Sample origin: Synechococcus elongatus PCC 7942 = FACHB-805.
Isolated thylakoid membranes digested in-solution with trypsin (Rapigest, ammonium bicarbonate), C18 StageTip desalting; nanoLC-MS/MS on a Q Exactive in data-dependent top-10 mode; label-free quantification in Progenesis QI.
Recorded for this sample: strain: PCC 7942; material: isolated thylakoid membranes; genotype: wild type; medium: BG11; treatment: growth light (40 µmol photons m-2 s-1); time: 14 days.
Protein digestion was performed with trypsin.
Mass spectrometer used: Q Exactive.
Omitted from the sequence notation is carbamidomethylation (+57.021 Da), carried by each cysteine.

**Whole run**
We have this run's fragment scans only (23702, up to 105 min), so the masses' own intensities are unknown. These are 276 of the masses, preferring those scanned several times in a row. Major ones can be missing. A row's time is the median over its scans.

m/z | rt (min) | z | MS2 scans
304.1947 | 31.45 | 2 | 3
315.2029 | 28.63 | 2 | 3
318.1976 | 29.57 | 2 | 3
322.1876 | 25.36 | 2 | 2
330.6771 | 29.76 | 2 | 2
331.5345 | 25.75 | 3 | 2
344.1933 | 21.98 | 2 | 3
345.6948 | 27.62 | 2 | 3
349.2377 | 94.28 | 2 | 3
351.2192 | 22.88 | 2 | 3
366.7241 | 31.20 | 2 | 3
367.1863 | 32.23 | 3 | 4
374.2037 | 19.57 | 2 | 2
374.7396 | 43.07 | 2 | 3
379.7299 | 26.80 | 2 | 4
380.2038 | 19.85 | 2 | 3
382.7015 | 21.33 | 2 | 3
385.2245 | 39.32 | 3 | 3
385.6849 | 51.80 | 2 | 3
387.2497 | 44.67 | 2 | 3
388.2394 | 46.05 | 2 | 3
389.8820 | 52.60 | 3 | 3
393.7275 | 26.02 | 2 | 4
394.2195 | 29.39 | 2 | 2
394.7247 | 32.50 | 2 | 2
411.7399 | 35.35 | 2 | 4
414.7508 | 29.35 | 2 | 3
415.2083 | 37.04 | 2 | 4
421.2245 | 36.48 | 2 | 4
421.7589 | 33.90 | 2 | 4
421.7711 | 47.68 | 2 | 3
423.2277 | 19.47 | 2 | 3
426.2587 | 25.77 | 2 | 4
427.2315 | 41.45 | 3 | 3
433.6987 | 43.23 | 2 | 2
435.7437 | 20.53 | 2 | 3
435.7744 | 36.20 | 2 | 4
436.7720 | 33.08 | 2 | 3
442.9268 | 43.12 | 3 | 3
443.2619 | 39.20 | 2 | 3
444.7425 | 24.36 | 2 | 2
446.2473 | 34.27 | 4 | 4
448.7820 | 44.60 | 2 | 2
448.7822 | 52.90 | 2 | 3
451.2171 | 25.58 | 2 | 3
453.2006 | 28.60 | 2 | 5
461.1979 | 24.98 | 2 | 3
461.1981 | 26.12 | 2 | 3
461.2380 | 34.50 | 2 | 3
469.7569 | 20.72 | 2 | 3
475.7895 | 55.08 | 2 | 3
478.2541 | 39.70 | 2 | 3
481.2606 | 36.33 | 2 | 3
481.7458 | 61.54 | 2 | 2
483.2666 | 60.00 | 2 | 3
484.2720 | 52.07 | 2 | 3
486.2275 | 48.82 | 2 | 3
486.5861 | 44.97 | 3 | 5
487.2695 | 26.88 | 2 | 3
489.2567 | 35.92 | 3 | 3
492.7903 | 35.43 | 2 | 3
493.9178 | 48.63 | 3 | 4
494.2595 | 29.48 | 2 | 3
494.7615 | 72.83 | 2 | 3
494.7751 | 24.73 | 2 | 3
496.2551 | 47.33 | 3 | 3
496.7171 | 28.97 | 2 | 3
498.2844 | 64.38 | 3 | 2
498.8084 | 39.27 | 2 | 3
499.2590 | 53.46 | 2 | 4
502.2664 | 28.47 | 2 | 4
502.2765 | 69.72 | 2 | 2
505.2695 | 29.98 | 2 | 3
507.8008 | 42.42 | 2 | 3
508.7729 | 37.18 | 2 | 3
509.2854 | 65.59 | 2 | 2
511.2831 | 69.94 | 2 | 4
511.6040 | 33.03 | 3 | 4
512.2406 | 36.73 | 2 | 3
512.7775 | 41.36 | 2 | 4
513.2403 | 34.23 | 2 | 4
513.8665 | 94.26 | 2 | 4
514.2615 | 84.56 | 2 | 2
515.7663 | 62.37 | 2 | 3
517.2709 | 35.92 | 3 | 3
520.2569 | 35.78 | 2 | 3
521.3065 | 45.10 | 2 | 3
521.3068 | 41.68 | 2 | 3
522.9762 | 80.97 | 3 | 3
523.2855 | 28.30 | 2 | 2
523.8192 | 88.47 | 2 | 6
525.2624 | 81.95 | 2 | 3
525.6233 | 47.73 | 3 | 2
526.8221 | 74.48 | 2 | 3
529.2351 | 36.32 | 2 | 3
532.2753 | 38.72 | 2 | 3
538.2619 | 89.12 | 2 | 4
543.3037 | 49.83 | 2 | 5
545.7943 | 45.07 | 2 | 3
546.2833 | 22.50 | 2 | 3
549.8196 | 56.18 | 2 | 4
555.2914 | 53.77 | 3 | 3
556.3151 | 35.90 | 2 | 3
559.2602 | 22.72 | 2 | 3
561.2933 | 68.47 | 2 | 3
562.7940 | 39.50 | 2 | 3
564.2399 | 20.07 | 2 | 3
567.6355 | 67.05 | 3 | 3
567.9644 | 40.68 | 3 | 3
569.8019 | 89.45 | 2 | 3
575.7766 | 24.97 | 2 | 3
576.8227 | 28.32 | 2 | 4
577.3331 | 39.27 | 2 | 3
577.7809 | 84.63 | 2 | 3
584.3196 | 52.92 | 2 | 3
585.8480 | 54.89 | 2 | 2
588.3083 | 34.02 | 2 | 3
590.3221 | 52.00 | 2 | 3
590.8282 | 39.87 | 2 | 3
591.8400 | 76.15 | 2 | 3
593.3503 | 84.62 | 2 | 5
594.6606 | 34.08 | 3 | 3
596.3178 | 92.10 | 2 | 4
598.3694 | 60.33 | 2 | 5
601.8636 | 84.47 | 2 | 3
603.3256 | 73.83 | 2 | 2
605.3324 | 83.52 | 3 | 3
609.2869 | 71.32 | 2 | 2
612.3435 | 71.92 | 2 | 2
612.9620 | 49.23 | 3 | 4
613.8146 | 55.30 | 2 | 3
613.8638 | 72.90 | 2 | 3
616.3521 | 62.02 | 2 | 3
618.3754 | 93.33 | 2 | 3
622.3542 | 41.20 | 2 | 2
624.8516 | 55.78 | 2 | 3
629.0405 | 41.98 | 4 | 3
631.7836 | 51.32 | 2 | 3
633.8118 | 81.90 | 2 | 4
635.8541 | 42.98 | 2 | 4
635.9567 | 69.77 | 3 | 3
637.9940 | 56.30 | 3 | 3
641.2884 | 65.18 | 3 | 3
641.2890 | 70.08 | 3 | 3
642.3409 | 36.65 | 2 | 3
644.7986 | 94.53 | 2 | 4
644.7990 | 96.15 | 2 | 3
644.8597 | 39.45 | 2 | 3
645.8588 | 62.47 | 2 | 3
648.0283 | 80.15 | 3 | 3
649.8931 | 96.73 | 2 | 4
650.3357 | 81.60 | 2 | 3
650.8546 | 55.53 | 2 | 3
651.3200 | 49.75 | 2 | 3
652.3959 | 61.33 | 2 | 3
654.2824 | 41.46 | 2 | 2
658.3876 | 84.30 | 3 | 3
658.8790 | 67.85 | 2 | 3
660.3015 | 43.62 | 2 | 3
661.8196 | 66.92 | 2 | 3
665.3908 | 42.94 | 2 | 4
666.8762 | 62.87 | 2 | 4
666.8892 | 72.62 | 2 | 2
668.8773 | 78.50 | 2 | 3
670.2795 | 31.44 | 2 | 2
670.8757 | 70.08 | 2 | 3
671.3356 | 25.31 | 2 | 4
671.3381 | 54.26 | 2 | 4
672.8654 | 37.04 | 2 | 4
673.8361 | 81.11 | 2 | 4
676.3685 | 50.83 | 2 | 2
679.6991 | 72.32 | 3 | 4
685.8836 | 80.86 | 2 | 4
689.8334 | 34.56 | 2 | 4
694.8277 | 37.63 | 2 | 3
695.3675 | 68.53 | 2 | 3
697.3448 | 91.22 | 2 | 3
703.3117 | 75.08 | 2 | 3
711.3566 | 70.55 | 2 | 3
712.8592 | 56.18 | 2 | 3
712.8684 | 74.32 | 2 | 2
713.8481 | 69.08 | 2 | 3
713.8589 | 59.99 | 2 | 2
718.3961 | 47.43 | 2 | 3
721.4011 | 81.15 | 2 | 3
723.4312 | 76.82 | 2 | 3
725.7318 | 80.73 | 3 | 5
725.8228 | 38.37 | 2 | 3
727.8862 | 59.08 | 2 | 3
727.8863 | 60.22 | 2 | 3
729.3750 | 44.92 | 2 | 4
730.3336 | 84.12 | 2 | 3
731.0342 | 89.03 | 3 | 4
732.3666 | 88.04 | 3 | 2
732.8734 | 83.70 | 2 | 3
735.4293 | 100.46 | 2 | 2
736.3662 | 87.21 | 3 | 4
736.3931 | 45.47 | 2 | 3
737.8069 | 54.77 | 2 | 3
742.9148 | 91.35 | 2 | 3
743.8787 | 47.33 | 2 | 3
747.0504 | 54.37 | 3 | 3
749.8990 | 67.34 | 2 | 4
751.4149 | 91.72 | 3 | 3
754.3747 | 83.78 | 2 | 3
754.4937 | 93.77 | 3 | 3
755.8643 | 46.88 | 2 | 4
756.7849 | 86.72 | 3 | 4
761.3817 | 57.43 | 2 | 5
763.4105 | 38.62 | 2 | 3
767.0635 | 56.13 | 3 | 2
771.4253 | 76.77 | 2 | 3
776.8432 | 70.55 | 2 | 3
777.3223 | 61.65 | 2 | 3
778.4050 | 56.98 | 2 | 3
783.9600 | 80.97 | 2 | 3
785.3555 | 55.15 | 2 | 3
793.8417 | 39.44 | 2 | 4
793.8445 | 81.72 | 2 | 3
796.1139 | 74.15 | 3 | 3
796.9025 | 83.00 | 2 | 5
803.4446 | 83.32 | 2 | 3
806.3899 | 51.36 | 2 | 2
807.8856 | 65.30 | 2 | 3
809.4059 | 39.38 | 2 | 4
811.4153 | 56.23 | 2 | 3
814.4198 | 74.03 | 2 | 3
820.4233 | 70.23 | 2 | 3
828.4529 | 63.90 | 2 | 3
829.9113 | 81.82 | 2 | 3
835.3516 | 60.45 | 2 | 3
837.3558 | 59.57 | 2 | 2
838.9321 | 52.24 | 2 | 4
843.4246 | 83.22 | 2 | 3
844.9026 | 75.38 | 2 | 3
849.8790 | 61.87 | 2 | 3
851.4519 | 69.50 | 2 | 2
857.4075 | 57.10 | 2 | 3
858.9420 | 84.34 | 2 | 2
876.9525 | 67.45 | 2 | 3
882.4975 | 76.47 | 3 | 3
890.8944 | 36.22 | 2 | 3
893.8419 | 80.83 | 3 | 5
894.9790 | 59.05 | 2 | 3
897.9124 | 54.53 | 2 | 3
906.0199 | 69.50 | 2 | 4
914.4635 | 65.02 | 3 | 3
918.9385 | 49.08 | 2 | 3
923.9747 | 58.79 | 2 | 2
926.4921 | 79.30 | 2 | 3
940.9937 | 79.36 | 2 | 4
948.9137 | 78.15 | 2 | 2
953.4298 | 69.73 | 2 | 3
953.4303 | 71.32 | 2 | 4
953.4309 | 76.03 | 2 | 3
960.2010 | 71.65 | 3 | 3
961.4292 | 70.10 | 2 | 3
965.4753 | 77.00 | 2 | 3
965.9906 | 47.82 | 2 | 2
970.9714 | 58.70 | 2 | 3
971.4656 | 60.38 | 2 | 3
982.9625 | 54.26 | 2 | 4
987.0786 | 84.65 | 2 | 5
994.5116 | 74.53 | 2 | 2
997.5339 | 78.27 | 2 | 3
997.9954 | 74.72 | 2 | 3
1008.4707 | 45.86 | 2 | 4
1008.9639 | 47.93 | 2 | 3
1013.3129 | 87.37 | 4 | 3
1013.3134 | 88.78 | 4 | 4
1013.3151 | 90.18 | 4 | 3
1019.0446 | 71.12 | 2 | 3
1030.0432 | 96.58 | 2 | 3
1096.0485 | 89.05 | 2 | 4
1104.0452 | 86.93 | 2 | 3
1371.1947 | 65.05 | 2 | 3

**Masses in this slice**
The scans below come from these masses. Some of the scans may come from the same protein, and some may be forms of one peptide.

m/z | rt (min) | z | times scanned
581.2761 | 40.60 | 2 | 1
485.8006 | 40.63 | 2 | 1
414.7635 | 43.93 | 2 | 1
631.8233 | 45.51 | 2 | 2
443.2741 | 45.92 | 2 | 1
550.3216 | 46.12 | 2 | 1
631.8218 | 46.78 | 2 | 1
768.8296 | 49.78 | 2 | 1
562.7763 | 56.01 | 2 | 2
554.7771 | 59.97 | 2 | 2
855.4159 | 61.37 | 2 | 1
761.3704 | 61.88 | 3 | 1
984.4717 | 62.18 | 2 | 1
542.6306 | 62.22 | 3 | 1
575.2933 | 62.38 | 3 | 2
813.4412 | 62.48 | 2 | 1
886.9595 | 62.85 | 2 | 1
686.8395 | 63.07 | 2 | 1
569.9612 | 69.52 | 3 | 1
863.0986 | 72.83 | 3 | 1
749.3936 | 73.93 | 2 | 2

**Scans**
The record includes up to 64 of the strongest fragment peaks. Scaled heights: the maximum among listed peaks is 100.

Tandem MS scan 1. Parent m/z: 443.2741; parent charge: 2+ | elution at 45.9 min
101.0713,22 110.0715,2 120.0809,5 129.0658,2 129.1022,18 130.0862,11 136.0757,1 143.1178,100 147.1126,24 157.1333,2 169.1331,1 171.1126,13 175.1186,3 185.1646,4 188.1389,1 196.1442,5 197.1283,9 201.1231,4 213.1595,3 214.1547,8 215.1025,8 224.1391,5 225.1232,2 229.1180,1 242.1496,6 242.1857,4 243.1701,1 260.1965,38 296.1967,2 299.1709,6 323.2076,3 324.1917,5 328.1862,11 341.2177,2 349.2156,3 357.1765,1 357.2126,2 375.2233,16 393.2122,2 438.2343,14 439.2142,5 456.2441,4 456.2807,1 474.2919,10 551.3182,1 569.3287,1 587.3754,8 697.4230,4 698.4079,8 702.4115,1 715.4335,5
Top hit: GIQLVDLK (0.99)
Protein: Glutamine synthetase (Synpcc7942_2156, Q31L83)
Annotation: 101.0713 imm Q, 129.1022 y1-H2O, 130.0862 y1-NH3, 143.1178 a2, 147.1126 y1, 171.1126 b2, 185.1646 LV-CO internal, 201.1231 DL-CO internal, 213.1595 LV internal, 214.1547 IQ-CO internal, 215.1025 VD internal, 229.1180 DL internal, 242.1496 IQ internal, 242.1857 y2-H2O, 243.1701 y2-NH3, 260.1965 y2, 299.1709 b3, 328.1862 LVD internal, 341.2177 QLV internal, 349.2156 y6-H2O++, 357.2126 y3-H2O, 375.2233 y3, 456.2441 QLVD internal, 456.2807 y4-H2O, 474.2919 y4, 587.3754 y5, 697.4230 y6-H2O, 698.4079 y6-NH3, 715.4335 y6

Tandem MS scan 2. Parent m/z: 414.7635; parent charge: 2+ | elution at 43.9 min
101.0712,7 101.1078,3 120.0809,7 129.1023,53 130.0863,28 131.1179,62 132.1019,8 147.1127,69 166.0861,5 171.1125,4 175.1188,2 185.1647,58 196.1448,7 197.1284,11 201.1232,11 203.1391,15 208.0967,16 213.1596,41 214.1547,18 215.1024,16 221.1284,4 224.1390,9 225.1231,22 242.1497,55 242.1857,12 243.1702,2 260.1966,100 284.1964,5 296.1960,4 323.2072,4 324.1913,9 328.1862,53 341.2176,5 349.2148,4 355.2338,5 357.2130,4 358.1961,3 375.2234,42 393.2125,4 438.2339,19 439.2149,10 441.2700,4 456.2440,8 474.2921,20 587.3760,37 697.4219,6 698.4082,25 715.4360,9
Compared with scan 1, this peptide measures about 57.02 Da lighter. Recurring here: that scan's y1, y2, y3, y4, y5 and y6. Shifted by that mass: scan 1's b3 to 242.1497 (b2 here).
Top hit: IQLVDLK (0.99)
Protein: Glutamine synthetase (Synpcc7942_2156, Q31L83)
Annotation: 101.0712 imm Q, 101.1078 imm K, 129.1023 y1-H2O, 130.0863 y1-NH3, 147.1127 y1, 185.1647 LV-CO internal, 213.1596 LV internal, 214.1547 a2, 215.1024 VD internal, 224.1390 b2-H2O, 225.1231 b2-NH3, 242.1497 b2, 242.1857 y2-H2O, 243.1702 y2-NH3, 260.1966 y2, 328.1862 LVD internal, 341.2176 QLV internal, 349.2148 y6-H2O++, 355.2338 b3, 357.2130 y3-H2O, 358.1961 y3-NH3, 375.2234 y3, 441.2700 LVDL internal, 456.2440 QLVD internal, 474.2921 y4, 587.3760 y5, 697.4219 y6-H2O, 698.4082 y6-NH3, 715.4360 y6

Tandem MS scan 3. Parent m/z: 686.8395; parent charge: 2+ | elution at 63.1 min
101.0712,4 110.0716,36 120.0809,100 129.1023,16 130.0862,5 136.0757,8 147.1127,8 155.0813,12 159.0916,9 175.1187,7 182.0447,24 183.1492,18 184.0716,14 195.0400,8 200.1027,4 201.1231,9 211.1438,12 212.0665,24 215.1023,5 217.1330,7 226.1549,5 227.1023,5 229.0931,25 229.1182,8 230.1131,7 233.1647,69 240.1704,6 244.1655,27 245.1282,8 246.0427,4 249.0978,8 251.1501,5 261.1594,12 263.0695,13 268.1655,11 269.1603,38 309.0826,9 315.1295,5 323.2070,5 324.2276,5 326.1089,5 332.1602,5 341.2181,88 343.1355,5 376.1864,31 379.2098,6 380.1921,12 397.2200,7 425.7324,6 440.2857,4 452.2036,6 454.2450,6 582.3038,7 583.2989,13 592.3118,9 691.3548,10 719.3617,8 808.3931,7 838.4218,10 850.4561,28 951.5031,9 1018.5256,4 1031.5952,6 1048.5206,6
Top hit: FIDM(+15.99)PGIWQHL (0.99)
Protein: Glutamine synthetase (Synpcc7942_2156, Q31L83)
Annotation: 101.0712 imm Q, 110.0716 imm H, 120.0809 imm F, 155.0813 PG internal, 159.0916 imm W, 201.1231 ID-CO internal, 229.1182 ID internal, 233.1647 a2, 251.1501 y2-H2O, 261.1594 b2, 263.0695 DM(+15.99) internal, 268.1655 PGI internal, 269.1603 y2, 376.1864 b3, 379.2098 y3-H2O, 380.1921 y3-NH3, 397.2200 y3, 425.7324 y7++, 452.2036 WQH internal, 454.2450 PGIW internal, 582.3038 PGIWQ internal, 583.2989 y4, 719.3617 PGIWQH internal, 850.4561 y7, 1048.5206 y9-CH4SO

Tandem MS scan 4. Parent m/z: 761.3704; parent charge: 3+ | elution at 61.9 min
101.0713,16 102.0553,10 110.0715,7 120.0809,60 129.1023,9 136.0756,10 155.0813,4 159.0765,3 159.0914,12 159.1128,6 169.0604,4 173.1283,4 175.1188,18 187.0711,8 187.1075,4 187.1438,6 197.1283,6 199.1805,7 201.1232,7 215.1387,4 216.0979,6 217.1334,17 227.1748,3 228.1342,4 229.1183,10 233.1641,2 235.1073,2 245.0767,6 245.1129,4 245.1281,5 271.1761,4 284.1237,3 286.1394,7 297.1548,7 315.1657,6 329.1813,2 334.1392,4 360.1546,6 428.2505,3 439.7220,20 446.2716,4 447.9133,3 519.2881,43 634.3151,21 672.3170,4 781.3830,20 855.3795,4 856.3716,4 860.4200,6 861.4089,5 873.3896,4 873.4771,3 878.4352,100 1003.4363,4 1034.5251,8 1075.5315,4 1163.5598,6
Top hit: VSQIDENSFVEGVPFDGSSIR (0.99)
Protein: Glutamine synthetase (Synpcc7942_2156, Q31L83)
Annotation: 101.0713 imm Q, 102.0553 imm E, 120.0809 imm F, 159.0765 EG-CO internal, 159.1128 a2, 169.0604 EG-H2O internal, 173.1283 SI-CO internal, 175.1188 y1, 187.0711 EG internal, 187.1075 b2, 197.1283 VP internal, 201.1232 SI internal, 216.0979 SQ internal, 217.1334 PF-CO internal, 229.1183 ID internal, 235.1073 SF internal, 245.0767 DE internal, 245.1281 PF internal, 271.1761 y2-NH3, 286.1394 VEG internal, 297.1548 b3-H2O, 315.1657 b3, 329.1813 SQI internal, 360.1546 PFD internal, 428.2505 b4, 439.7220 y8++, 519.2881 y5, 634.3151 y6, 672.3170 b6, 781.3830 y7, 855.3795 b8-H2O, 856.3716 b8-NH3, 860.4200 y8-H2O, 861.4089 y8-NH3, 873.3896 b8, 878.4352 y8, 1003.4363 b9-NH3, 1034.5251 y10, 1163.5598 y11

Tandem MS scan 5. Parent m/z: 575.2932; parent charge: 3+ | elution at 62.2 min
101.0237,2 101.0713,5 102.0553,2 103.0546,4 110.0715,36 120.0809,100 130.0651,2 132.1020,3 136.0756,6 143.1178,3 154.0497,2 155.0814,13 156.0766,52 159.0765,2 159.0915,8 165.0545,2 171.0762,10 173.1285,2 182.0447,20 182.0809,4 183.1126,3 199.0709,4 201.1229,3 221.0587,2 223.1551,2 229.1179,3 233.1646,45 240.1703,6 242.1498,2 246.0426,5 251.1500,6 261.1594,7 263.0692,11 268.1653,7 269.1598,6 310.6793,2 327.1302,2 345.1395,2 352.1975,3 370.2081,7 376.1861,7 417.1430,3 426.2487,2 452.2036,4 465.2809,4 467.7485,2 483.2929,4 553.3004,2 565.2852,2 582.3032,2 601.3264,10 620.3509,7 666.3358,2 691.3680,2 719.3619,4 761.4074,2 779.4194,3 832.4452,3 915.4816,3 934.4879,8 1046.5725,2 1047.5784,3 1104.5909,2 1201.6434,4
Against scan 3, the neutral mass is about 351.19 Da heavier. Recurring here: scan 3's b2 and b3. Moved by the same mass, divided by the ion's charge: that scan's y2 to 620.3509 (y5 here), y4 to 934.4879 (y7 here), y7 to 1201.6434 (y10 here), y7++ to 601.3264 (y10++ here).
Top hit: FIDM(+15.99)PGIWQHLTLH (0.99)
Protein: Glutamine synthetase (Synpcc7942_2156, Q31L83)
Annotation: 101.0713 imm Q, 110.0715 imm H, 120.0809 imm F, 155.0814 PG internal, 156.0766 y1, 159.0915 imm W, 201.1229 ID-CO internal, 229.1179 ID internal, 233.1646 a2, 242.1498 y4++, 251.1500 y2-H2O, 261.1594 b2, 263.0692 DM(+15.99) internal, 268.1653 PGI internal, 269.1598 y2, 310.6793 y5++, 352.1975 y3-H2O, 370.2081 y3, 376.1861 b3, 417.1430 DM(+15.99)PG internal, 452.2036 WQH internal, 465.2809 y4-H2O, 467.7485 y7++, 483.2929 y4, 565.2852 IWQH internal, 582.3032 PGIWQ internal, 601.3264 y10++, 620.3509 y5, 666.3358 y11-NH3++, 719.3619 PGIWQH internal, 934.4879 y7, 1047.5784 y8, 1104.5909 y9, 1201.6434 y10

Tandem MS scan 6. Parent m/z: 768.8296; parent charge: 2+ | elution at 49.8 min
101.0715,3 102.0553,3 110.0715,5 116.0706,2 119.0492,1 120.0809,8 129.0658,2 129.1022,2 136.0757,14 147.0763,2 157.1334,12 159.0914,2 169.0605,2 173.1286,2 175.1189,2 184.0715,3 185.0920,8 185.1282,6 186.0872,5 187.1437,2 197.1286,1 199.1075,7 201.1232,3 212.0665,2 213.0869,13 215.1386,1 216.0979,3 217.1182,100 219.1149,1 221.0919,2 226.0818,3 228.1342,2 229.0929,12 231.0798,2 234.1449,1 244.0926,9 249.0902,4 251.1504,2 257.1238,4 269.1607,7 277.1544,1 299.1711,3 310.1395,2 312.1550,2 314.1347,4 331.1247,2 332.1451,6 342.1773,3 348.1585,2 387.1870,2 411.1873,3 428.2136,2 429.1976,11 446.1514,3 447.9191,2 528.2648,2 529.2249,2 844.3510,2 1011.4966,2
Top hit: AINESDMTM(+15.99)VPDPT (0.90); AINESDM(+15.99)TMVPDPT (0.05)
The doubt is over which residue is modified.
Protein: Glutamine synthetase (Synpcc7942_2156, Q31L83)
Annotation for the first candidate: 102.0553 y1-H2O, 157.1334 a2, 185.0920 PD-CO internal, 185.1282 b2, 197.1286 VP internal, 199.1075 y2-H2O, 213.0869 PD internal, 216.0979 NE-CO internal, 217.1182 y2, 226.0818 NE-H2O internal, 228.1342 IN internal, 231.0798 TM(+15.99)-H2O internal, 244.0926 NE internal, 249.0902 TM(+15.99) internal, 299.1711 b3, 310.1395 PDP internal, 312.1550 VPD internal, 314.1347 y3-H2O, 331.1247 NES internal, 332.1451 y3, 348.1585 TM(+15.99)V internal, 411.1873 b4-NH3, 428.2136 b4, 429.1976 y4, 446.1514 NESD internal, 528.2648 y5, 844.3510 b8-H2O

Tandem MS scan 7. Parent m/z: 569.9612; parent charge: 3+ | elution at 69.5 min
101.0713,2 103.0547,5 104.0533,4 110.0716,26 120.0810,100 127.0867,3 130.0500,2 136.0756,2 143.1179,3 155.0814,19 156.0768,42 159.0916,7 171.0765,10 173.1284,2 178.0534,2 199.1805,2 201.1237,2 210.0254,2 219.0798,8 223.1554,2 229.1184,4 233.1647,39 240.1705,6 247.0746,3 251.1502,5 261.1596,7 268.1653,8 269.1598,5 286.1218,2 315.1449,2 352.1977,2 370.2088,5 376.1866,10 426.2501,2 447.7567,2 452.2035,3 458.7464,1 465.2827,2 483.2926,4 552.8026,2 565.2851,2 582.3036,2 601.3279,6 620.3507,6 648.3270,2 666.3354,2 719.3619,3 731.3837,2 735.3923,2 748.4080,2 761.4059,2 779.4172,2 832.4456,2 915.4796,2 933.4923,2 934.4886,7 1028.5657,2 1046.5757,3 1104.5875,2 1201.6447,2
Against scan 5, this peptide measures about 16.00 Da lighter. Shared peaks include scan 5's y2, y3, y4, y5, y7, y9, y10 and y10++.
Top hit: FIDMPGIWQHLTLH (0.99)
Protein: Glutamine synthetase (Synpcc7942_2156, Q31L83)
Annotation: 101.0713 imm Q, 104.0533 imm M, 110.0716 imm H, 120.0810 imm F, 127.0867 PG-CO internal, 155.0814 PG internal, 156.0768 y1, 159.0916 imm W, 201.1237 ID-CO internal, 219.0798 DM-CO internal, 229.1184 ID internal, 233.1647 a2, 247.0746 DM internal, 251.1502 y2-H2O, 261.1596 b2, 268.1653 PGI internal, 269.1598 y2, 286.1218 MPG internal, 315.1449 WQ internal, 352.1977 y3-H2O, 370.2088 y3, 376.1866 b3, 452.2035 WQH internal, 458.7464 y7-H2O++, 465.2827 y4-H2O, 483.2926 y4, 552.8026 y9++, 565.2851 IWQH internal, 582.3036 PGIWQ internal, 601.3279 y10++, 620.3507 y5, 719.3619 PGIWQH internal, 731.3837 y6-NH3, 748.4080 y6, 934.4886 y7, 1104.5875 y9, 1201.6447 y10

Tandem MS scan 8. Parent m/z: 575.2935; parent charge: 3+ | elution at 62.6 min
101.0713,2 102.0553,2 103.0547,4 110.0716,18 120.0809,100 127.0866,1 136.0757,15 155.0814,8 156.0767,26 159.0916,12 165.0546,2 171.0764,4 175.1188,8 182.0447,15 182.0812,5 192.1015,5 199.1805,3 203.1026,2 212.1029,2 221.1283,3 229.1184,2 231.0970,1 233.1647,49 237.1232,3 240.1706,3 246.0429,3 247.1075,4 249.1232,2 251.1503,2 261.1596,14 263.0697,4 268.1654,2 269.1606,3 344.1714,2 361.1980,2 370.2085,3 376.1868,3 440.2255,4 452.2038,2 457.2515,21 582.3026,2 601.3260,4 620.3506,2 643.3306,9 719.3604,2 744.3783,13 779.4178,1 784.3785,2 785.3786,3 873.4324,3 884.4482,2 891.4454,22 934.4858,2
Same precursor as scan 5 and at about the same time. Shared peaks include that scan's b2, b3, y1, y2, y3, y5, y7 and y10++.
Top hit: FIDM(+15.99)PGIWQHLTLH (0.99)
Protein: Glutamine synthetase (Synpcc7942_2156, Q31L83)
Annotation: 101.0713 imm Q, 110.0716 imm H, 120.0809 imm F, 127.0866 PG-CO internal, 155.0814 PG internal, 156.0767 y1, 159.0916 imm W, 229.1184 ID internal, 233.1647 a2, 251.1503 y2-H2O, 261.1596 b2, 263.0697 DM(+15.99) internal, 268.1654 PGI internal, 269.1606 y2, 370.2085 y3, 376.1868 b3, 452.2038 WQH internal, 582.3026 PGIWQ internal, 601.3260 y10++, 620.3506 y5, 719.3604 PGIWQH internal, 934.4858 y7

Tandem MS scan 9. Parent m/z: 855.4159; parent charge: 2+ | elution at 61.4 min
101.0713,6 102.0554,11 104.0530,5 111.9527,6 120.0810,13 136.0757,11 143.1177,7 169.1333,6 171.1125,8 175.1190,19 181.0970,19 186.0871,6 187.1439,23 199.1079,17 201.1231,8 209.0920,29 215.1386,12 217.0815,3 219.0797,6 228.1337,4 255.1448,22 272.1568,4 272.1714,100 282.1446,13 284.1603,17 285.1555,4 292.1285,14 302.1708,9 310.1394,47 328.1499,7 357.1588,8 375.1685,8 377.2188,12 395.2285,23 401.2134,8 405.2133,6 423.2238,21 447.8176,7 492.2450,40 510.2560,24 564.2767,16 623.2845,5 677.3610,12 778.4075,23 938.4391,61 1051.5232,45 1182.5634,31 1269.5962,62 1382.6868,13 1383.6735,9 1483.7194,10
Top hit: EPTLSMICTIYEPR (0.99)
Protein: Glutamine synthetase (Synpcc7942_2156, Q31L83)
Annotation: 102.0554 a1, 104.0530 imm M, 136.0757 imm Y, 175.1190 y1, 187.1439 TL-CO internal, 199.1079 a2, 201.1231 LS internal, 209.0920 b2-H2O, 215.1386 TL internal, 219.0797 SM internal, 255.1448 y2-NH3, 272.1714 y2, 284.1603 TLS-H2O internal, 302.1708 TLS internal, 310.1394 b3-H2O, 328.1499 b3, 357.1588 ICT-H2O internal, 375.1685 ICT internal, 401.2134 y3, 423.2238 b4-H2O, 510.2560 b5-H2O, 564.2767 y4, 677.3610 y5, 778.4075 y6, 938.4391 y7, 1051.5232 y8, 1182.5634 y9, 1269.5962 y10, 1382.6868 y11, 1483.7194 y12

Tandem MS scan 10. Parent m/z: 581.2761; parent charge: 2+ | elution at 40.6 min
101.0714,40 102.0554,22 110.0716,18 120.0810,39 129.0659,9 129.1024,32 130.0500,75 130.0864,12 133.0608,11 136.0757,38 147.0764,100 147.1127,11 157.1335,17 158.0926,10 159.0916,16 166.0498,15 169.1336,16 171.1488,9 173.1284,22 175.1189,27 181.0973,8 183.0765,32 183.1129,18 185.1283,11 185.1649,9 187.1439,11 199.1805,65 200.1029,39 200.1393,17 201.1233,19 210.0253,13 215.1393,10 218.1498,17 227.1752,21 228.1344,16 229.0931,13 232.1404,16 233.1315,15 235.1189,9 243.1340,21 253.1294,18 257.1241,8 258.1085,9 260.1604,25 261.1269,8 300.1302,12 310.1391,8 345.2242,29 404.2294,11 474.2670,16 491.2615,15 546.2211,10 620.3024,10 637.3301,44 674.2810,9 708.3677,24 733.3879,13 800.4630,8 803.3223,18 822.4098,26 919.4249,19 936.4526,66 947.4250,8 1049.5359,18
Top hit: M(+15.99)PETAQEVLQ (0.99)
Protein: Glutamine synthetase (Synpcc7942_2156, Q31L83)
Annotation: 101.0714 imm Q, 102.0554 imm E, 129.0659 y1-H2O, 130.0500 y1-NH3, 147.0764 y1, 181.0973 b2-CH4SO, 243.1340 y2-NH3, 260.1604 y2, 310.1391 b3-CH4SO, 546.2211 b5, 674.2810 b6, 803.3223 b7

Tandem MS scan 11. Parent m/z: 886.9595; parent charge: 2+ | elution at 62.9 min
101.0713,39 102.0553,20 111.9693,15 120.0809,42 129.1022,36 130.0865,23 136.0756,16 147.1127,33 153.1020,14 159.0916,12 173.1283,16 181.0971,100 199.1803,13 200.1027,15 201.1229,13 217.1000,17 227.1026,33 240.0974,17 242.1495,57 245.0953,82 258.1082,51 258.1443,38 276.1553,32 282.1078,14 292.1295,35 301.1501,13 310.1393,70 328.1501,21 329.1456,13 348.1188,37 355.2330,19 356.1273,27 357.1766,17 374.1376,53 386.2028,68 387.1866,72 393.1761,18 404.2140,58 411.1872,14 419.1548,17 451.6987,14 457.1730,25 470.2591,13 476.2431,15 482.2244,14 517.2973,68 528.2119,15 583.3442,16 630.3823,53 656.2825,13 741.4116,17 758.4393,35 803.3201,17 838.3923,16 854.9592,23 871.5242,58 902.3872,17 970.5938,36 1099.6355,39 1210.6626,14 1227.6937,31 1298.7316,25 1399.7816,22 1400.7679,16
Compared with scan 10, the neutral mass is about 611.37 Da heavier. The peaks in common include that scan's b7. Shifted by that mass: that scan's y1 to 758.4393 (y6 here), y2 to 871.5242 (y7 here).
Top hit: M(+15.99)PETAQEVLQLIQEK (0.99)
Protein: Glutamine synthetase (Synpcc7942_2156, Q31L83)
Annotation: 101.0713 imm Q, 102.0553 imm E, 129.1022 y1-H2O, 130.0865 y1-NH3, 147.1127 y1, 181.0971 b2-CH4SO, 200.1027 AQ internal, 217.1000 a2, 227.1026 PE internal, 240.0974 QE-H2O internal, 242.1495 LQ internal, 245.0953 b2, 258.1082 QE internal, 258.1443 y2-H2O, 276.1553 y2, 301.1501 TAQ internal, 310.1393 b3-CH4SO, 328.1501 PET internal, 329.1456 AQE internal, 355.2330 LQL internal, 356.1273 b3-H2O, 357.1766 QEV internal, 374.1376 b3, 386.2028 y3-H2O, 387.1866 y3-NH3, 404.2140 y3, 411.1872 b4-CH4SO, 457.1730 b4-H2O, 470.2591 QEVL internal, 482.2244 b5-CH4SO, 517.2973 y4, 528.2119 b5-H2O, 630.3823 y5, 741.4116 y6-NH3, 758.4393 y6, 803.3201 b7, 838.3923 b8-CH4SO, 854.9592 parent-CH4SO++, 871.5242 y7, 902.3872 b8, 970.5938 y8, 1099.6355 y9, 1210.6626 y10-NH3, 1227.6937 y10, 1298.7316 y11, 1399.7816 y12

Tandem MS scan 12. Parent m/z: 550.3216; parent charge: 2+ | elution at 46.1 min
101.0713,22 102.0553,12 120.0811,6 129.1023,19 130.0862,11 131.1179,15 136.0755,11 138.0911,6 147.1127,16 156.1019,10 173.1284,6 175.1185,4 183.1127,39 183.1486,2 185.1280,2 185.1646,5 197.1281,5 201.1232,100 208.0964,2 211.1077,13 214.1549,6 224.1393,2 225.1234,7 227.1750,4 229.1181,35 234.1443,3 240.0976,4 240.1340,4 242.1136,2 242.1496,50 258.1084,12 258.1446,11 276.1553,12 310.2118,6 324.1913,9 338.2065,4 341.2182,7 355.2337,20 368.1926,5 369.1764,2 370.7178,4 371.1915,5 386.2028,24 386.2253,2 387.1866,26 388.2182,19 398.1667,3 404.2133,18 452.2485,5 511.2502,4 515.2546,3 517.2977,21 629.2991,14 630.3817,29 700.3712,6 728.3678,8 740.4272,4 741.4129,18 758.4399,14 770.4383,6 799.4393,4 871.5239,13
Against scan 11, the neutral mass is about 673.28 Da lighter. The peaks in common include scan 11's y1, y2, y3, y4, y5, y6 and y7. Shifted by that mass: that scan's b8 to 229.1181 (b2 here).
Top hit: EVLQLIQEK (0.99)
Protein: Glutamine synthetase (Synpcc7942_2156, Q31L83)
Annotation: 101.0713 imm Q, 102.0553 a1, 129.1023 y1-H2O, 130.0862 y1-NH3, 147.1127 y1, 201.1232 a2, 211.1077 b2-H2O, 214.1549 LQ-CO internal, 227.1750 LI internal, 229.1181 b2, 240.0976 QE-H2O internal, 242.1496 LQ internal, 258.1084 QE internal, 258.1446 y2-H2O, 276.1553 y2, 324.1913 b3-H2O, 341.2182 VLQ internal, 355.2337 LQL internal, 370.7178 y6-H2O++, 371.1915 IQE internal, 386.2028 y3-H2O, 387.1866 y3-NH3, 404.2133 y3, 452.2485 b4-H2O, 517.2977 y4, 630.3817 y5, 740.4272 y6-H2O, 741.4129 y6-NH3, 758.4399 y6, 871.5239 y7

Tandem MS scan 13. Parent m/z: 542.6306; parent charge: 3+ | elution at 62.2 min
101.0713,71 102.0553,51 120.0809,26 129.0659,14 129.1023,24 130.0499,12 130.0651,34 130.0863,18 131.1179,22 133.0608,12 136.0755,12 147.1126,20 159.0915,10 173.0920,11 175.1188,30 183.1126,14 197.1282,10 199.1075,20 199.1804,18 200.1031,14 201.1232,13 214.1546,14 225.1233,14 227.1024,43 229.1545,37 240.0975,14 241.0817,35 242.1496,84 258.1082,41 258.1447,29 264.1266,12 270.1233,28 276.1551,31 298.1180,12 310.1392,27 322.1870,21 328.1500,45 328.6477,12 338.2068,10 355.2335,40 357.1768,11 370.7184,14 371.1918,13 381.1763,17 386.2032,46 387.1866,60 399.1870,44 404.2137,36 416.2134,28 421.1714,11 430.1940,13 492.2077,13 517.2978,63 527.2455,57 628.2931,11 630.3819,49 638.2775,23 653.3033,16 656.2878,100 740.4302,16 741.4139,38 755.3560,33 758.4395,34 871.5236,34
Against scan 12, this peptide measures about 526.24 Da heavier. The peaks in common include that scan's y1, y2, y3, y4, y5, y6 and y7. Moved by the same mass: scan 12's b2 to 755.3560 (b7 here).
Top hit: PETAQEVLQLIQEK (0.99)
Protein: Glutamine synthetase (Synpcc7942_2156, Q31L83)
Annotation: 101.0713 imm Q, 102.0553 imm E, 129.1023 y1-H2O, 130.0863 y1-NH3, 147.1126 y1, 173.0920 TA internal, 199.1075 a2, 200.1031 AQ internal, 214.1546 LQ-CO internal, 227.1024 b2, 240.0975 QE-H2O internal, 242.1496 LQ internal, 258.1082 QE internal, 258.1447 y2-H2O, 276.1551 y2, 310.1392 b3-H2O, 328.1500 b3, 355.2335 LQL internal, 357.1768 QEV internal, 370.7184 y6-H2O++, 371.1918 a4, 381.1763 b4-H2O, 386.2032 y3-H2O, 387.1866 y3-NH3, 399.1870 b4, 404.2137 y3, 430.1940 ETAQ internal, 517.2978 y4, 527.2455 b5, 628.2931 a6, 630.3819 y5, 638.2775 b6-H2O, 656.2878 b6, 740.4302 y6-H2O, 741.4139 y6-NH3, 755.3560 b7, 758.4395 y6, 871.5236 y7

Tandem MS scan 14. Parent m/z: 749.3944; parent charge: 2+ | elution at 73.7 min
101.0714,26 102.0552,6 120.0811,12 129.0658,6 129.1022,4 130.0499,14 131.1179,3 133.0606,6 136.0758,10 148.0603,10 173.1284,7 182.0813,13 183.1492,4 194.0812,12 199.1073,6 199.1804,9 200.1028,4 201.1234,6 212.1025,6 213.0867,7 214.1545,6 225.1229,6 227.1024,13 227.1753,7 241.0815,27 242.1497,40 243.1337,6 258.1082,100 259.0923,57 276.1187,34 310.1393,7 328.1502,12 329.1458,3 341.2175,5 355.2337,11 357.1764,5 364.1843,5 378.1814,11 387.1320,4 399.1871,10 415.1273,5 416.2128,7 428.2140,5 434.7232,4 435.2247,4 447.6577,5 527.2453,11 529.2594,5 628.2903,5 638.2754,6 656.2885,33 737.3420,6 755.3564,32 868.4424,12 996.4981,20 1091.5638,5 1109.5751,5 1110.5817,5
Compared with scan 13, this peptide measures about 128.10 Da lighter. The peaks in common include that scan's b2, b3, b4, b5, b6 and b7. Moved by the same mass: that scan's y2 to 148.0603 (y1 here), y3 to 276.1187 (y2 here).
Top hit: PETAQEVLQLIQE (0.99)
Protein: Glutamine synthetase (Synpcc7942_2156, Q31L83)
Annotation: 101.0714 imm Q, 102.0552 imm E, 130.0499 y1-H2O, 148.0603 y1, 199.1073 a2, 199.1804 LI-CO internal, 200.1028 AQ internal, 214.1545 LQ-CO internal, 227.1024 b2, 227.1753 LI internal, 242.1497 LQ internal, 258.1082 y2-H2O, 259.0923 y2-NH3, 276.1187 y2, 310.1393 b3-H2O, 328.1502 b3, 329.1458 AQE internal, 341.2175 VLQ internal, 355.2337 LQL internal, 357.1764 QEV internal, 399.1871 b4, 428.2140 AQEV internal, 527.2453 b5, 628.2903 a6, 638.2754 b6-H2O, 656.2885 b6, 737.3420 b7-H2O, 755.3564 b7, 868.4424 b8, 996.4981 b9, 1091.5638 b10-H2O, 1109.5751 b10, 1110.5817 b10 isotope

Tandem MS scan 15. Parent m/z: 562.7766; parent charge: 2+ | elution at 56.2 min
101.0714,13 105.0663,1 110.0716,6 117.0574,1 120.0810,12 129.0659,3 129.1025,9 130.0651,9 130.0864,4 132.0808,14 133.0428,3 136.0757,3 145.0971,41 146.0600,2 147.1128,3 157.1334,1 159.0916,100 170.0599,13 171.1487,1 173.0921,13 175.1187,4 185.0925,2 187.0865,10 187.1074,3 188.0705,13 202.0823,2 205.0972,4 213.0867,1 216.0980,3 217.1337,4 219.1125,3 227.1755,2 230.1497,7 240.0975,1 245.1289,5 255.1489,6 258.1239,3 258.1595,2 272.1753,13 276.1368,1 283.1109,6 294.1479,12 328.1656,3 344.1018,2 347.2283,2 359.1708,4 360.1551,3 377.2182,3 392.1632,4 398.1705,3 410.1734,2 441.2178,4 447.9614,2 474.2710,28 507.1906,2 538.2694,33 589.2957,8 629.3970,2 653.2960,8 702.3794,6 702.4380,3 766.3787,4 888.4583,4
Top hit: TAWIDPFM(+15.99)K (0.99)
Protein: Glutamine synthetase (Synpcc7942_2156, Q31L83)
Annotation: 120.0810 imm F, 129.1025 y1-H2O, 130.0864 y1-NH3, 145.0971 a2, 147.1128 y1, 159.0916 imm W, 173.0921 b2, 185.0925 DP-CO internal, 213.0867 DP internal, 217.1337 PF-CO internal, 230.1497 y2-CH4SO, 245.1289 PF internal, 258.1239 AW internal, 276.1368 y2-H2O, 294.1479 y2, 359.1708 b3, 360.1551 DPF internal, 377.2182 y3-CH4SO, 392.1632 PFM(+15.99) internal, 441.2178 y3, 474.2710 y4-CH4SO, 507.1906 DPFM(+15.99) internal, 538.2694 y4, 589.2957 y5-CH4SO, 653.2960 y5, 702.3794 y6-CH4SO, 766.3787 y6, 888.4583 y7-CH4SO

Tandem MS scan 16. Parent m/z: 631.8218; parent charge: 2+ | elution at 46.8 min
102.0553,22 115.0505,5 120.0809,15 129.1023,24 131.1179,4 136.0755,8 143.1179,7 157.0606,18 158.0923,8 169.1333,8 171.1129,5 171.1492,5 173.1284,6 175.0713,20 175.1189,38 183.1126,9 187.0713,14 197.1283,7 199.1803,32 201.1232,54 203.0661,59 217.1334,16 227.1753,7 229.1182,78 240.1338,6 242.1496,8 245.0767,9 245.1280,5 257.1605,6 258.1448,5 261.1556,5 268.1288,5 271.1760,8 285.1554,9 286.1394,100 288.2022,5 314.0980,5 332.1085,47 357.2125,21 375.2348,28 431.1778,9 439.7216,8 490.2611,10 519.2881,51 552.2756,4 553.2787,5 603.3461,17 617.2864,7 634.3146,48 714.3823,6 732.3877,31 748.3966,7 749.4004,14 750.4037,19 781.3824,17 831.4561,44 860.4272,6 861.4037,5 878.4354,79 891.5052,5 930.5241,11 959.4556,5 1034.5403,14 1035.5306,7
Relative to scan 4, the neutral mass is about 1019.46 Da lighter. Shared peaks include that scan's y1, y5, y6, y7, y8 and y8++.
Top hit: VEGVPFDGSSIR (0.99)
Protein: Glutamine synthetase (Synpcc7942_2156, Q31L83)
Annotation: 102.0553 imm E, 120.0809 imm F, 157.0606 SS-H2O internal, 158.0923 y1-NH3, 169.1333 VP-CO internal, 175.0713 SS internal, 175.1189 y1, 187.0713 EG internal, 197.1283 VP internal, 201.1232 a2, 217.1334 PF-CO internal, 229.1182 b2, 245.1280 PF internal, 258.1448 a3, 268.1288 b3-H2O, 271.1760 y2-NH3, 286.1394 b3, 288.2022 y2, 375.2348 y3, 439.7216 y8++, 519.2881 y5, 617.2864 y6-NH3, 634.3146 y6, 781.3824 y7, 860.4272 y8-H2O, 861.4037 y8-NH3, 878.4354 y8

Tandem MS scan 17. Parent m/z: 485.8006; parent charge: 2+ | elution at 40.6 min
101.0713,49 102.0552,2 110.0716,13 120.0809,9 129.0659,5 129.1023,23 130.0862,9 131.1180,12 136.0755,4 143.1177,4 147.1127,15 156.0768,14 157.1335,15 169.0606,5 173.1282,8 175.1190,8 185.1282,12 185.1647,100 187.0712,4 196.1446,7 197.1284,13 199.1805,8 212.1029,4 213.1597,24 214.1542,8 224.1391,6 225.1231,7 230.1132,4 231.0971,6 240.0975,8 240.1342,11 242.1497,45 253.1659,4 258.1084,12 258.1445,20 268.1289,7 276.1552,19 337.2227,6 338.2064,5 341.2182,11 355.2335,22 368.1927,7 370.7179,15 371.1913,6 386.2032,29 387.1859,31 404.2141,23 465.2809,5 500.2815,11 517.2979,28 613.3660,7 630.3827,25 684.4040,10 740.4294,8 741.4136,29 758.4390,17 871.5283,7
Relative to scan 12, the neutral mass is about 129.04 Da lighter. Recurring here: that scan's y1, y2, y3, y4, y5, y6 and y7.
Top hit: VLQLIQEK (0.99)
Protein: Glutamine synthetase (Synpcc7942_2156, Q31L83)
Annotation: 101.0713 imm Q, 102.0552 imm E, 129.1023 y1-H2O, 130.0862 y1-NH3, 147.1127 y1, 185.1647 a2, 213.1597 b2, 214.1542 LQ-CO internal, 230.1132 QE-CO internal, 240.0975 QE-H2O internal, 242.1497 LQ internal, 258.1084 QE internal, 258.1445 y2-H2O, 276.1552 y2, 341.2182 b3, 355.2335 LQL internal, 370.7179 y6-H2O++, 371.1913 IQE internal, 386.2032 y3-H2O, 387.1859 y3-NH3, 404.2141 y3, 517.2979 y4, 630.3827 y5, 740.4294 y6-H2O, 741.4136 y6-NH3, 758.4390 y6, 871.5283 y7

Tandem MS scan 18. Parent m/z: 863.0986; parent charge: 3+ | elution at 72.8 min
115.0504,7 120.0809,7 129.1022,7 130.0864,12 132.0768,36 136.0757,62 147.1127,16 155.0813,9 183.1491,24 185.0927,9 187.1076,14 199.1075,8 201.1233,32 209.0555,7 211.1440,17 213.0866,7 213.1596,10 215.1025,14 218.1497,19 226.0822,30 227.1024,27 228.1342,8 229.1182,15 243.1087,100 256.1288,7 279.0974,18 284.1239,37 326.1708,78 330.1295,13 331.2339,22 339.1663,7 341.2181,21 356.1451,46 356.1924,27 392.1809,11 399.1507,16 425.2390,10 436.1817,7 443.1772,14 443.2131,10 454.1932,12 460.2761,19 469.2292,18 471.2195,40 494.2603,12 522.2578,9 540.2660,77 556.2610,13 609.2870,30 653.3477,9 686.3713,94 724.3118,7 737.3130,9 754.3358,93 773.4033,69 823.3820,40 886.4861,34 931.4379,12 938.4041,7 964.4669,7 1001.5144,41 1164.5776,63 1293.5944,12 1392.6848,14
Top hit: NQIDLGEPLDVDIYDLSPEELAK at M+1 (0.99)
Protein: a variant or close relative of Glutamine synthetase (Synpcc7942_2156, Q31L83)
Annotation: 129.1022 y1-H2O, 130.0864 y1-NH3, 136.0757 imm Y, 147.1127 y1, 183.1491 PL-CO internal, 185.0927 SP internal, 187.1076 DV-CO internal, 199.1075 EP-CO internal, 201.1233 y2-NH3, 211.1440 PL internal, 215.1025 DV internal, 218.1497 y2, 226.0822 b2-NH3, 227.1024 EP internal, 229.1182 ID internal, 243.1087 b2, 279.0974 YD internal, 284.1239 GEP internal, 326.1708 PLD internal, 330.1295 DVD internal, 331.2339 y3, 339.1663 b3-NH3, 356.1451 PEE internal, 356.1924 b3, 392.1809 DIY internal, 425.2390 PLDV internal, 443.1772 SPEE internal, 443.2131 LDVD internal, 454.1932 b4-NH3, 460.2761 y4, 469.2292 PEEL internal, 471.2195 b4, 540.2660 PLDVD internal, 653.3477 PLDVDI internal, 686.3713 y6, 773.4033 y7, 886.4861 y8, 1001.5144 y9, 1164.5776 y10, 1392.6848 y12

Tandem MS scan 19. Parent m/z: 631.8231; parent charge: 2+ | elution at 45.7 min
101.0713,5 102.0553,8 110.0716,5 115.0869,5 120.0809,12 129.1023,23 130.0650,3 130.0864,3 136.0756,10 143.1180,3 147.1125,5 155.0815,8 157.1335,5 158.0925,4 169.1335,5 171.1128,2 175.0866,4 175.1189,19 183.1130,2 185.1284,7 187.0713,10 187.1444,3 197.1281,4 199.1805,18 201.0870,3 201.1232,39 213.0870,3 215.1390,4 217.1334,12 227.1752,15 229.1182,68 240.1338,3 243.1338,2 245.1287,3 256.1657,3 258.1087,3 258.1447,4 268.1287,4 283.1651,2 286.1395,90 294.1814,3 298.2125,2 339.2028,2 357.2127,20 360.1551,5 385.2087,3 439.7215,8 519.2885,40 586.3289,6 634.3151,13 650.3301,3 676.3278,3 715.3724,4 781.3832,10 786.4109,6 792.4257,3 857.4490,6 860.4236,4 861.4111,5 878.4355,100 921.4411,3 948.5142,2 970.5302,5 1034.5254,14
The same precursor as scan 16. The peaks in common include scan 16's b2, b3, y1, y5, y6, y7, y8 and y8++.
Top hit: VEGVPFDGSSIR (0.99)
Protein: Glutamine synthetase (Synpcc7942_2156, Q31L83)
Annotation: 102.0553 imm E, 120.0809 imm F, 158.0925 y1-NH3, 169.1335 VP-CO internal, 175.1189 y1, 187.0713 EG internal, 197.1281 VP internal, 201.1232 a2, 217.1334 PF-CO internal, 229.1182 b2, 245.1287 PF internal, 258.1447 a3, 268.1287 b3-H2O, 286.1395 b3, 357.2127 a4, 360.1551 PFD internal, 385.2087 b4, 439.7215 y8++, 519.2885 y5, 634.3151 y6, 781.3832 y7, 860.4236 y8-H2O, 861.4111 y8-NH3, 878.4355 y8, 1034.5254 y10

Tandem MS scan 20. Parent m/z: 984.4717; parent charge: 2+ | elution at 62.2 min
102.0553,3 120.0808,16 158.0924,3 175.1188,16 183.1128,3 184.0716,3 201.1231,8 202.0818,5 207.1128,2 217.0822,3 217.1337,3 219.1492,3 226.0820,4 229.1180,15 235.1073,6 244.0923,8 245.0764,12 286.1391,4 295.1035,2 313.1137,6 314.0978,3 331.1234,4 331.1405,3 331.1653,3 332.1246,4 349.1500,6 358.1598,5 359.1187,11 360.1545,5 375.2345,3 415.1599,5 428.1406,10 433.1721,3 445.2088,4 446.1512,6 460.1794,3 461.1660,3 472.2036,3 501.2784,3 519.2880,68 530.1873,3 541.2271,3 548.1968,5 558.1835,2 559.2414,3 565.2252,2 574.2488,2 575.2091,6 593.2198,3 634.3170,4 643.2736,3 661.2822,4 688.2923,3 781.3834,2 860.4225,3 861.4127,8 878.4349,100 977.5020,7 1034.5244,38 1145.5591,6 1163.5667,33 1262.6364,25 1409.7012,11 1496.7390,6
Relative to scan 4, this peptide measures about 314.16 Da lighter. The peaks in common include that scan's y1, y5, y6, y7, y8, y10 and y11. Shifted by that mass: scan 4's b6 to 358.1598 (b3 here).
Top hit: IDENSFVEGVPFDGSSIR (0.99)
Protein: Glutamine synthetase (Synpcc7942_2156, Q31L83)
Annotation: 102.0553 imm E, 120.0808 imm F, 158.0924 y1-NH3, 175.1188 y1, 184.0716 NS-H2O internal, 201.1231 a2, 202.0818 NS internal, 207.1128 SF-CO internal, 217.0822 DE-CO internal, 226.0820 EN-H2O internal, 229.1180 b2, 235.1073 SF internal, 244.0923 EN internal, 245.0764 DE internal, 286.1391 VEG internal, 313.1137 ENS-H2O internal, 331.1234 ENS internal, 331.1405 NSF-H2O internal, 349.1500 NSF internal, 358.1598 b3, 359.1187 DEN internal, 360.1545 PFD internal, 375.2345 y3, 446.1512 DENS internal, 472.2036 b4, 501.2784 y5-H2O, 519.2880 y5, 541.2271 b5-H2O, 634.3170 y6, 688.2923 b6-H2O, 781.3834 y7, 860.4225 y8-H2O, 861.4127 y8-NH3, 878.4349 y8, 977.5020 y9, 1034.5244 y10, 1145.5591 y11-H2O, 1163.5667 y11, 1262.6364 y12, 1409.7012 y13, 1496.7390 y14

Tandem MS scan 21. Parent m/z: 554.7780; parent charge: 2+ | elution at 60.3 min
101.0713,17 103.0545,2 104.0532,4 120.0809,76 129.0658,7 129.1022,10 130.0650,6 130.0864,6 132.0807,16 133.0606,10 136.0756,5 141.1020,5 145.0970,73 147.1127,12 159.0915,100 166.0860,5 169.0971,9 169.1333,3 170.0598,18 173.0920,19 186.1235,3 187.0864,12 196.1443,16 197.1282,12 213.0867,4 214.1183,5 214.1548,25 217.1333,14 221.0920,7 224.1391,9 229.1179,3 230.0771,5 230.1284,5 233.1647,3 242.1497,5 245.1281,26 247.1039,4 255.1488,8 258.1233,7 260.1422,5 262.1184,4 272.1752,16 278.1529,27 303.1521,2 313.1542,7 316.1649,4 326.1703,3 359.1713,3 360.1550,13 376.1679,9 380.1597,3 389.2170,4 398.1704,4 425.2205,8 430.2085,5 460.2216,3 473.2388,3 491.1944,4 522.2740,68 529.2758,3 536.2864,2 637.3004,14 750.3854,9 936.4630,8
Compared with scan 15, this peptide measures about 16.00 Da lighter. Shared peaks include scan 15's b2, b3 and y1. Shifted by that mass: that scan's y2 to 278.1529, y3 to 425.2205, y4 to 522.2740, y5 to 637.3004, y6 to 750.3854.
Top hit: TAWIDPFMK (0.99)
Protein: Glutamine synthetase (Synpcc7942_2156, Q31L83)
Annotation: 104.0532 imm M, 120.0809 imm F, 129.1022 y1-H2O, 130.0864 y1-NH3, 145.0970 a2, 147.1127 y1, 159.0915 imm W, 173.0920 b2, 213.0867 DP internal, 217.1333 PF-CO internal, 229.1179 ID internal, 230.1284 AW-CO internal, 245.1281 PF internal, 258.1233 AW internal, 260.1422 y2-H2O, 278.1529 y2, 326.1703 IDP internal, 359.1713 b3, 360.1550 DPF internal, 376.1679 PFM internal, 425.2205 y3, 460.2216 y7-NH3++, 473.2388 IDPF internal, 491.1944 DPFM internal, 522.2740 y4, 637.3004 y5, 750.3854 y6, 936.4630 y7

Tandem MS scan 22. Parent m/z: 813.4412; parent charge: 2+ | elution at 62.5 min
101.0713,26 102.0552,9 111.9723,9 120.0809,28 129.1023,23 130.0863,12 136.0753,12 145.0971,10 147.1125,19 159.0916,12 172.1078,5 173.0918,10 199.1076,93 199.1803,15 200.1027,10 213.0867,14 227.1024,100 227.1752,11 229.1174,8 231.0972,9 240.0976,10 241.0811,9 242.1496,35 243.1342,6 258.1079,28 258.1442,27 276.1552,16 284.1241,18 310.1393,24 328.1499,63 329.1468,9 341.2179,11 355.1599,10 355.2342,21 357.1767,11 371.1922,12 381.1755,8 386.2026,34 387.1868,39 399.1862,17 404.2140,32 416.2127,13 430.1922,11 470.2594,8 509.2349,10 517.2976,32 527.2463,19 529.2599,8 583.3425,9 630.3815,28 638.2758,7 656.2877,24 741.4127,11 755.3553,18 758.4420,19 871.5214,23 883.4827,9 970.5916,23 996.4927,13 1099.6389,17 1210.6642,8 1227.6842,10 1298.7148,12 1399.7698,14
Same neutral mass as scan 13, in a different charge state and at about the same time. Recurring here: scan 13's b7, y1, y2, y3, y4, y5, y6 and y7.
Top hit: PETAQEVLQLIQEK (0.99)
Protein: Glutamine synthetase (Synpcc7942_2156, Q31L83)
Annotation: 101.0713 imm Q, 102.0552 imm E, 129.1023 y1-H2O, 130.0863 y1-NH3, 145.0971 TA-CO internal, 147.1125 y1, 172.1078 AQ-CO internal, 173.0918 TA internal, 199.1076 a2, 199.1803 LI-CO internal, 200.1027 AQ internal, 213.0867 ET-H2O internal, 227.1024 b2, 227.1752 LI internal, 229.1174 EV internal, 231.0972 ET internal, 240.0976 QE-H2O internal, 242.1496 LQ internal, 258.1079 QE internal, 258.1442 y2-H2O, 276.1552 y2, 310.1393 b3-H2O, 328.1499 b3, 329.1468 AQE internal, 341.2179 VLQ internal, 355.2342 LQL internal, 357.1767 QEV internal, 371.1922 a4, 381.1755 b4-H2O, 386.2026 y3-H2O, 387.1868 y3-NH3, 399.1862 b4, 404.2140 y3, 430.1922 ETAQ internal, 470.2594 QEVL internal, 509.2349 b5-H2O, 517.2976 y4, 527.2463 b5, 630.3815 y5, 638.2758 b6-H2O, 656.2877 b6, 741.4127 y6-NH3, 755.3553 b7, 758.4420 y6, 871.5214 y7, 970.5916 y8, 996.4927 b9, 1099.6389 y9, 1210.6642 y10-NH3, 1227.6842 y10, 1399.7698 y12

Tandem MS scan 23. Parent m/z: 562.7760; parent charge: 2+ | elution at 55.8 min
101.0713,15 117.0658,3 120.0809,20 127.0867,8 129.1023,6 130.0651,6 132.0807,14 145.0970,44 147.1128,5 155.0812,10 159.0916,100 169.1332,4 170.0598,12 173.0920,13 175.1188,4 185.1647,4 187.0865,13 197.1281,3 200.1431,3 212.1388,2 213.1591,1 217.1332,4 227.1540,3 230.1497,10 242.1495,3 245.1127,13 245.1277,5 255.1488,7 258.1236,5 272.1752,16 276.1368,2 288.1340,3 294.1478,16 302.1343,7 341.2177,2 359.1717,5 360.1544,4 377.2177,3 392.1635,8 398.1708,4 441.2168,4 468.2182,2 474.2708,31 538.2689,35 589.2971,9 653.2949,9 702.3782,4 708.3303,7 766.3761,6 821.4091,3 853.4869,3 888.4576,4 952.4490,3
Same precursor as scan 15 and at about the same time. Recurring here: that scan's b2, b3, y1, y2, y3, y4, y5 and y6.
Top hit: TAWIDPFM(+15.99)K (0.99)
Protein: Glutamine synthetase (Synpcc7942_2156, Q31L83)
Annotation: 120.0809 imm F, 129.1023 y1-H2O, 145.0970 a2, 147.1128 y1, 155.0812 b2-H2O, 159.0916 imm W, 173.0920 b2, 217.1332 PF-CO internal, 230.1497 y2-CH4SO, 245.1277 PF internal, 258.1236 AW internal, 276.1368 y2-H2O, 294.1478 y2, 359.1717 b3, 360.1544 DPF internal, 377.2177 y3-CH4SO, 392.1635 PFM(+15.99) internal, 441.2168 y3, 468.2182 y7-NH3++, 474.2708 y4-CH4SO, 538.2689 y4, 589.2971 y5-CH4SO, 653.2949 y5, 702.3782 y6-CH4SO, 766.3761 y6, 888.4576 y7-CH4SO

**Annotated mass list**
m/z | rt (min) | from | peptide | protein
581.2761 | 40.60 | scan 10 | M(+15.99)PETAQEVLQ | Glutamine synthetase (Q31L83)
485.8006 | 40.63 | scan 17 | VLQLIQEK | Glutamine synthetase (Q31L83)
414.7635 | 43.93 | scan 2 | IQLVDLK | Glutamine synthetase (Q31L83)
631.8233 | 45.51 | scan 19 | VEGVPFDGSSIR | Glutamine synthetase (Q31L83)
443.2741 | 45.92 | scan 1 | GIQLVDLK | Glutamine synthetase (Q31L83)
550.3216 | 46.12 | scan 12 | EVLQLIQEK | Glutamine synthetase (Q31L83)
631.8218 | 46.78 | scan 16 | VEGVPFDGSSIR | Glutamine synthetase (Q31L83)
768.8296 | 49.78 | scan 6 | AINESDMTM(+15.99)VPDPT (site uncertain) | Glutamine synthetase (Q31L83)
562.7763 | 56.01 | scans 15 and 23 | TAWIDPFM(+15.99)K | Glutamine synthetase (Q31L83)
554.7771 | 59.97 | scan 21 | TAWIDPFMK | Glutamine synthetase (Q31L83)
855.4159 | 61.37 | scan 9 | EPTLSMICTIYEPR | Glutamine synthetase (Q31L83)
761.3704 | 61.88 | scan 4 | VSQIDENSFVEGVPFDGSSIR | Glutamine synthetase (Q31L83)
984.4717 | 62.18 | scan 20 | IDENSFVEGVPFDGSSIR | Glutamine synthetase (Q31L83)
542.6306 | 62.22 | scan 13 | PETAQEVLQLIQEK | Glutamine synthetase (Q31L83)
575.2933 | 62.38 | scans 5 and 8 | FIDM(+15.99)PGIWQHLTLH | Glutamine synthetase (Q31L83)
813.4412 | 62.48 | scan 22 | PETAQEVLQLIQEK | Glutamine synthetase (Q31L83)
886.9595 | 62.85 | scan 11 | M(+15.99)PETAQEVLQLIQEK | Glutamine synthetase (Q31L83)
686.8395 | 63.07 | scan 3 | FIDM(+15.99)PGIWQHL | Glutamine synthetase (Q31L83)
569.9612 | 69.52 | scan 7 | FIDMPGIWQHLTLH | Glutamine synthetase (Q31L83)
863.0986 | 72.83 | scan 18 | NQIDLGEPLDVDIYDLSPEELAK at M+1 | a variant or close relative of Glutamine synthetase (Q31L83)
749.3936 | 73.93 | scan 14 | PETAQEVLQLIQE | Glutamine synthetase (Q31L83)

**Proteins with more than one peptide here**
- Scans 1, 2, 3, 4, 5, 6, 7, 8, 9, 10, 11, 12, 13, 14, 15, 16, 17, 18, 19, 20, 21, 22 and 23: 17 peptides of Glutamine synthetase (Synpcc7942_2156, Q31L83) or of its close relatives.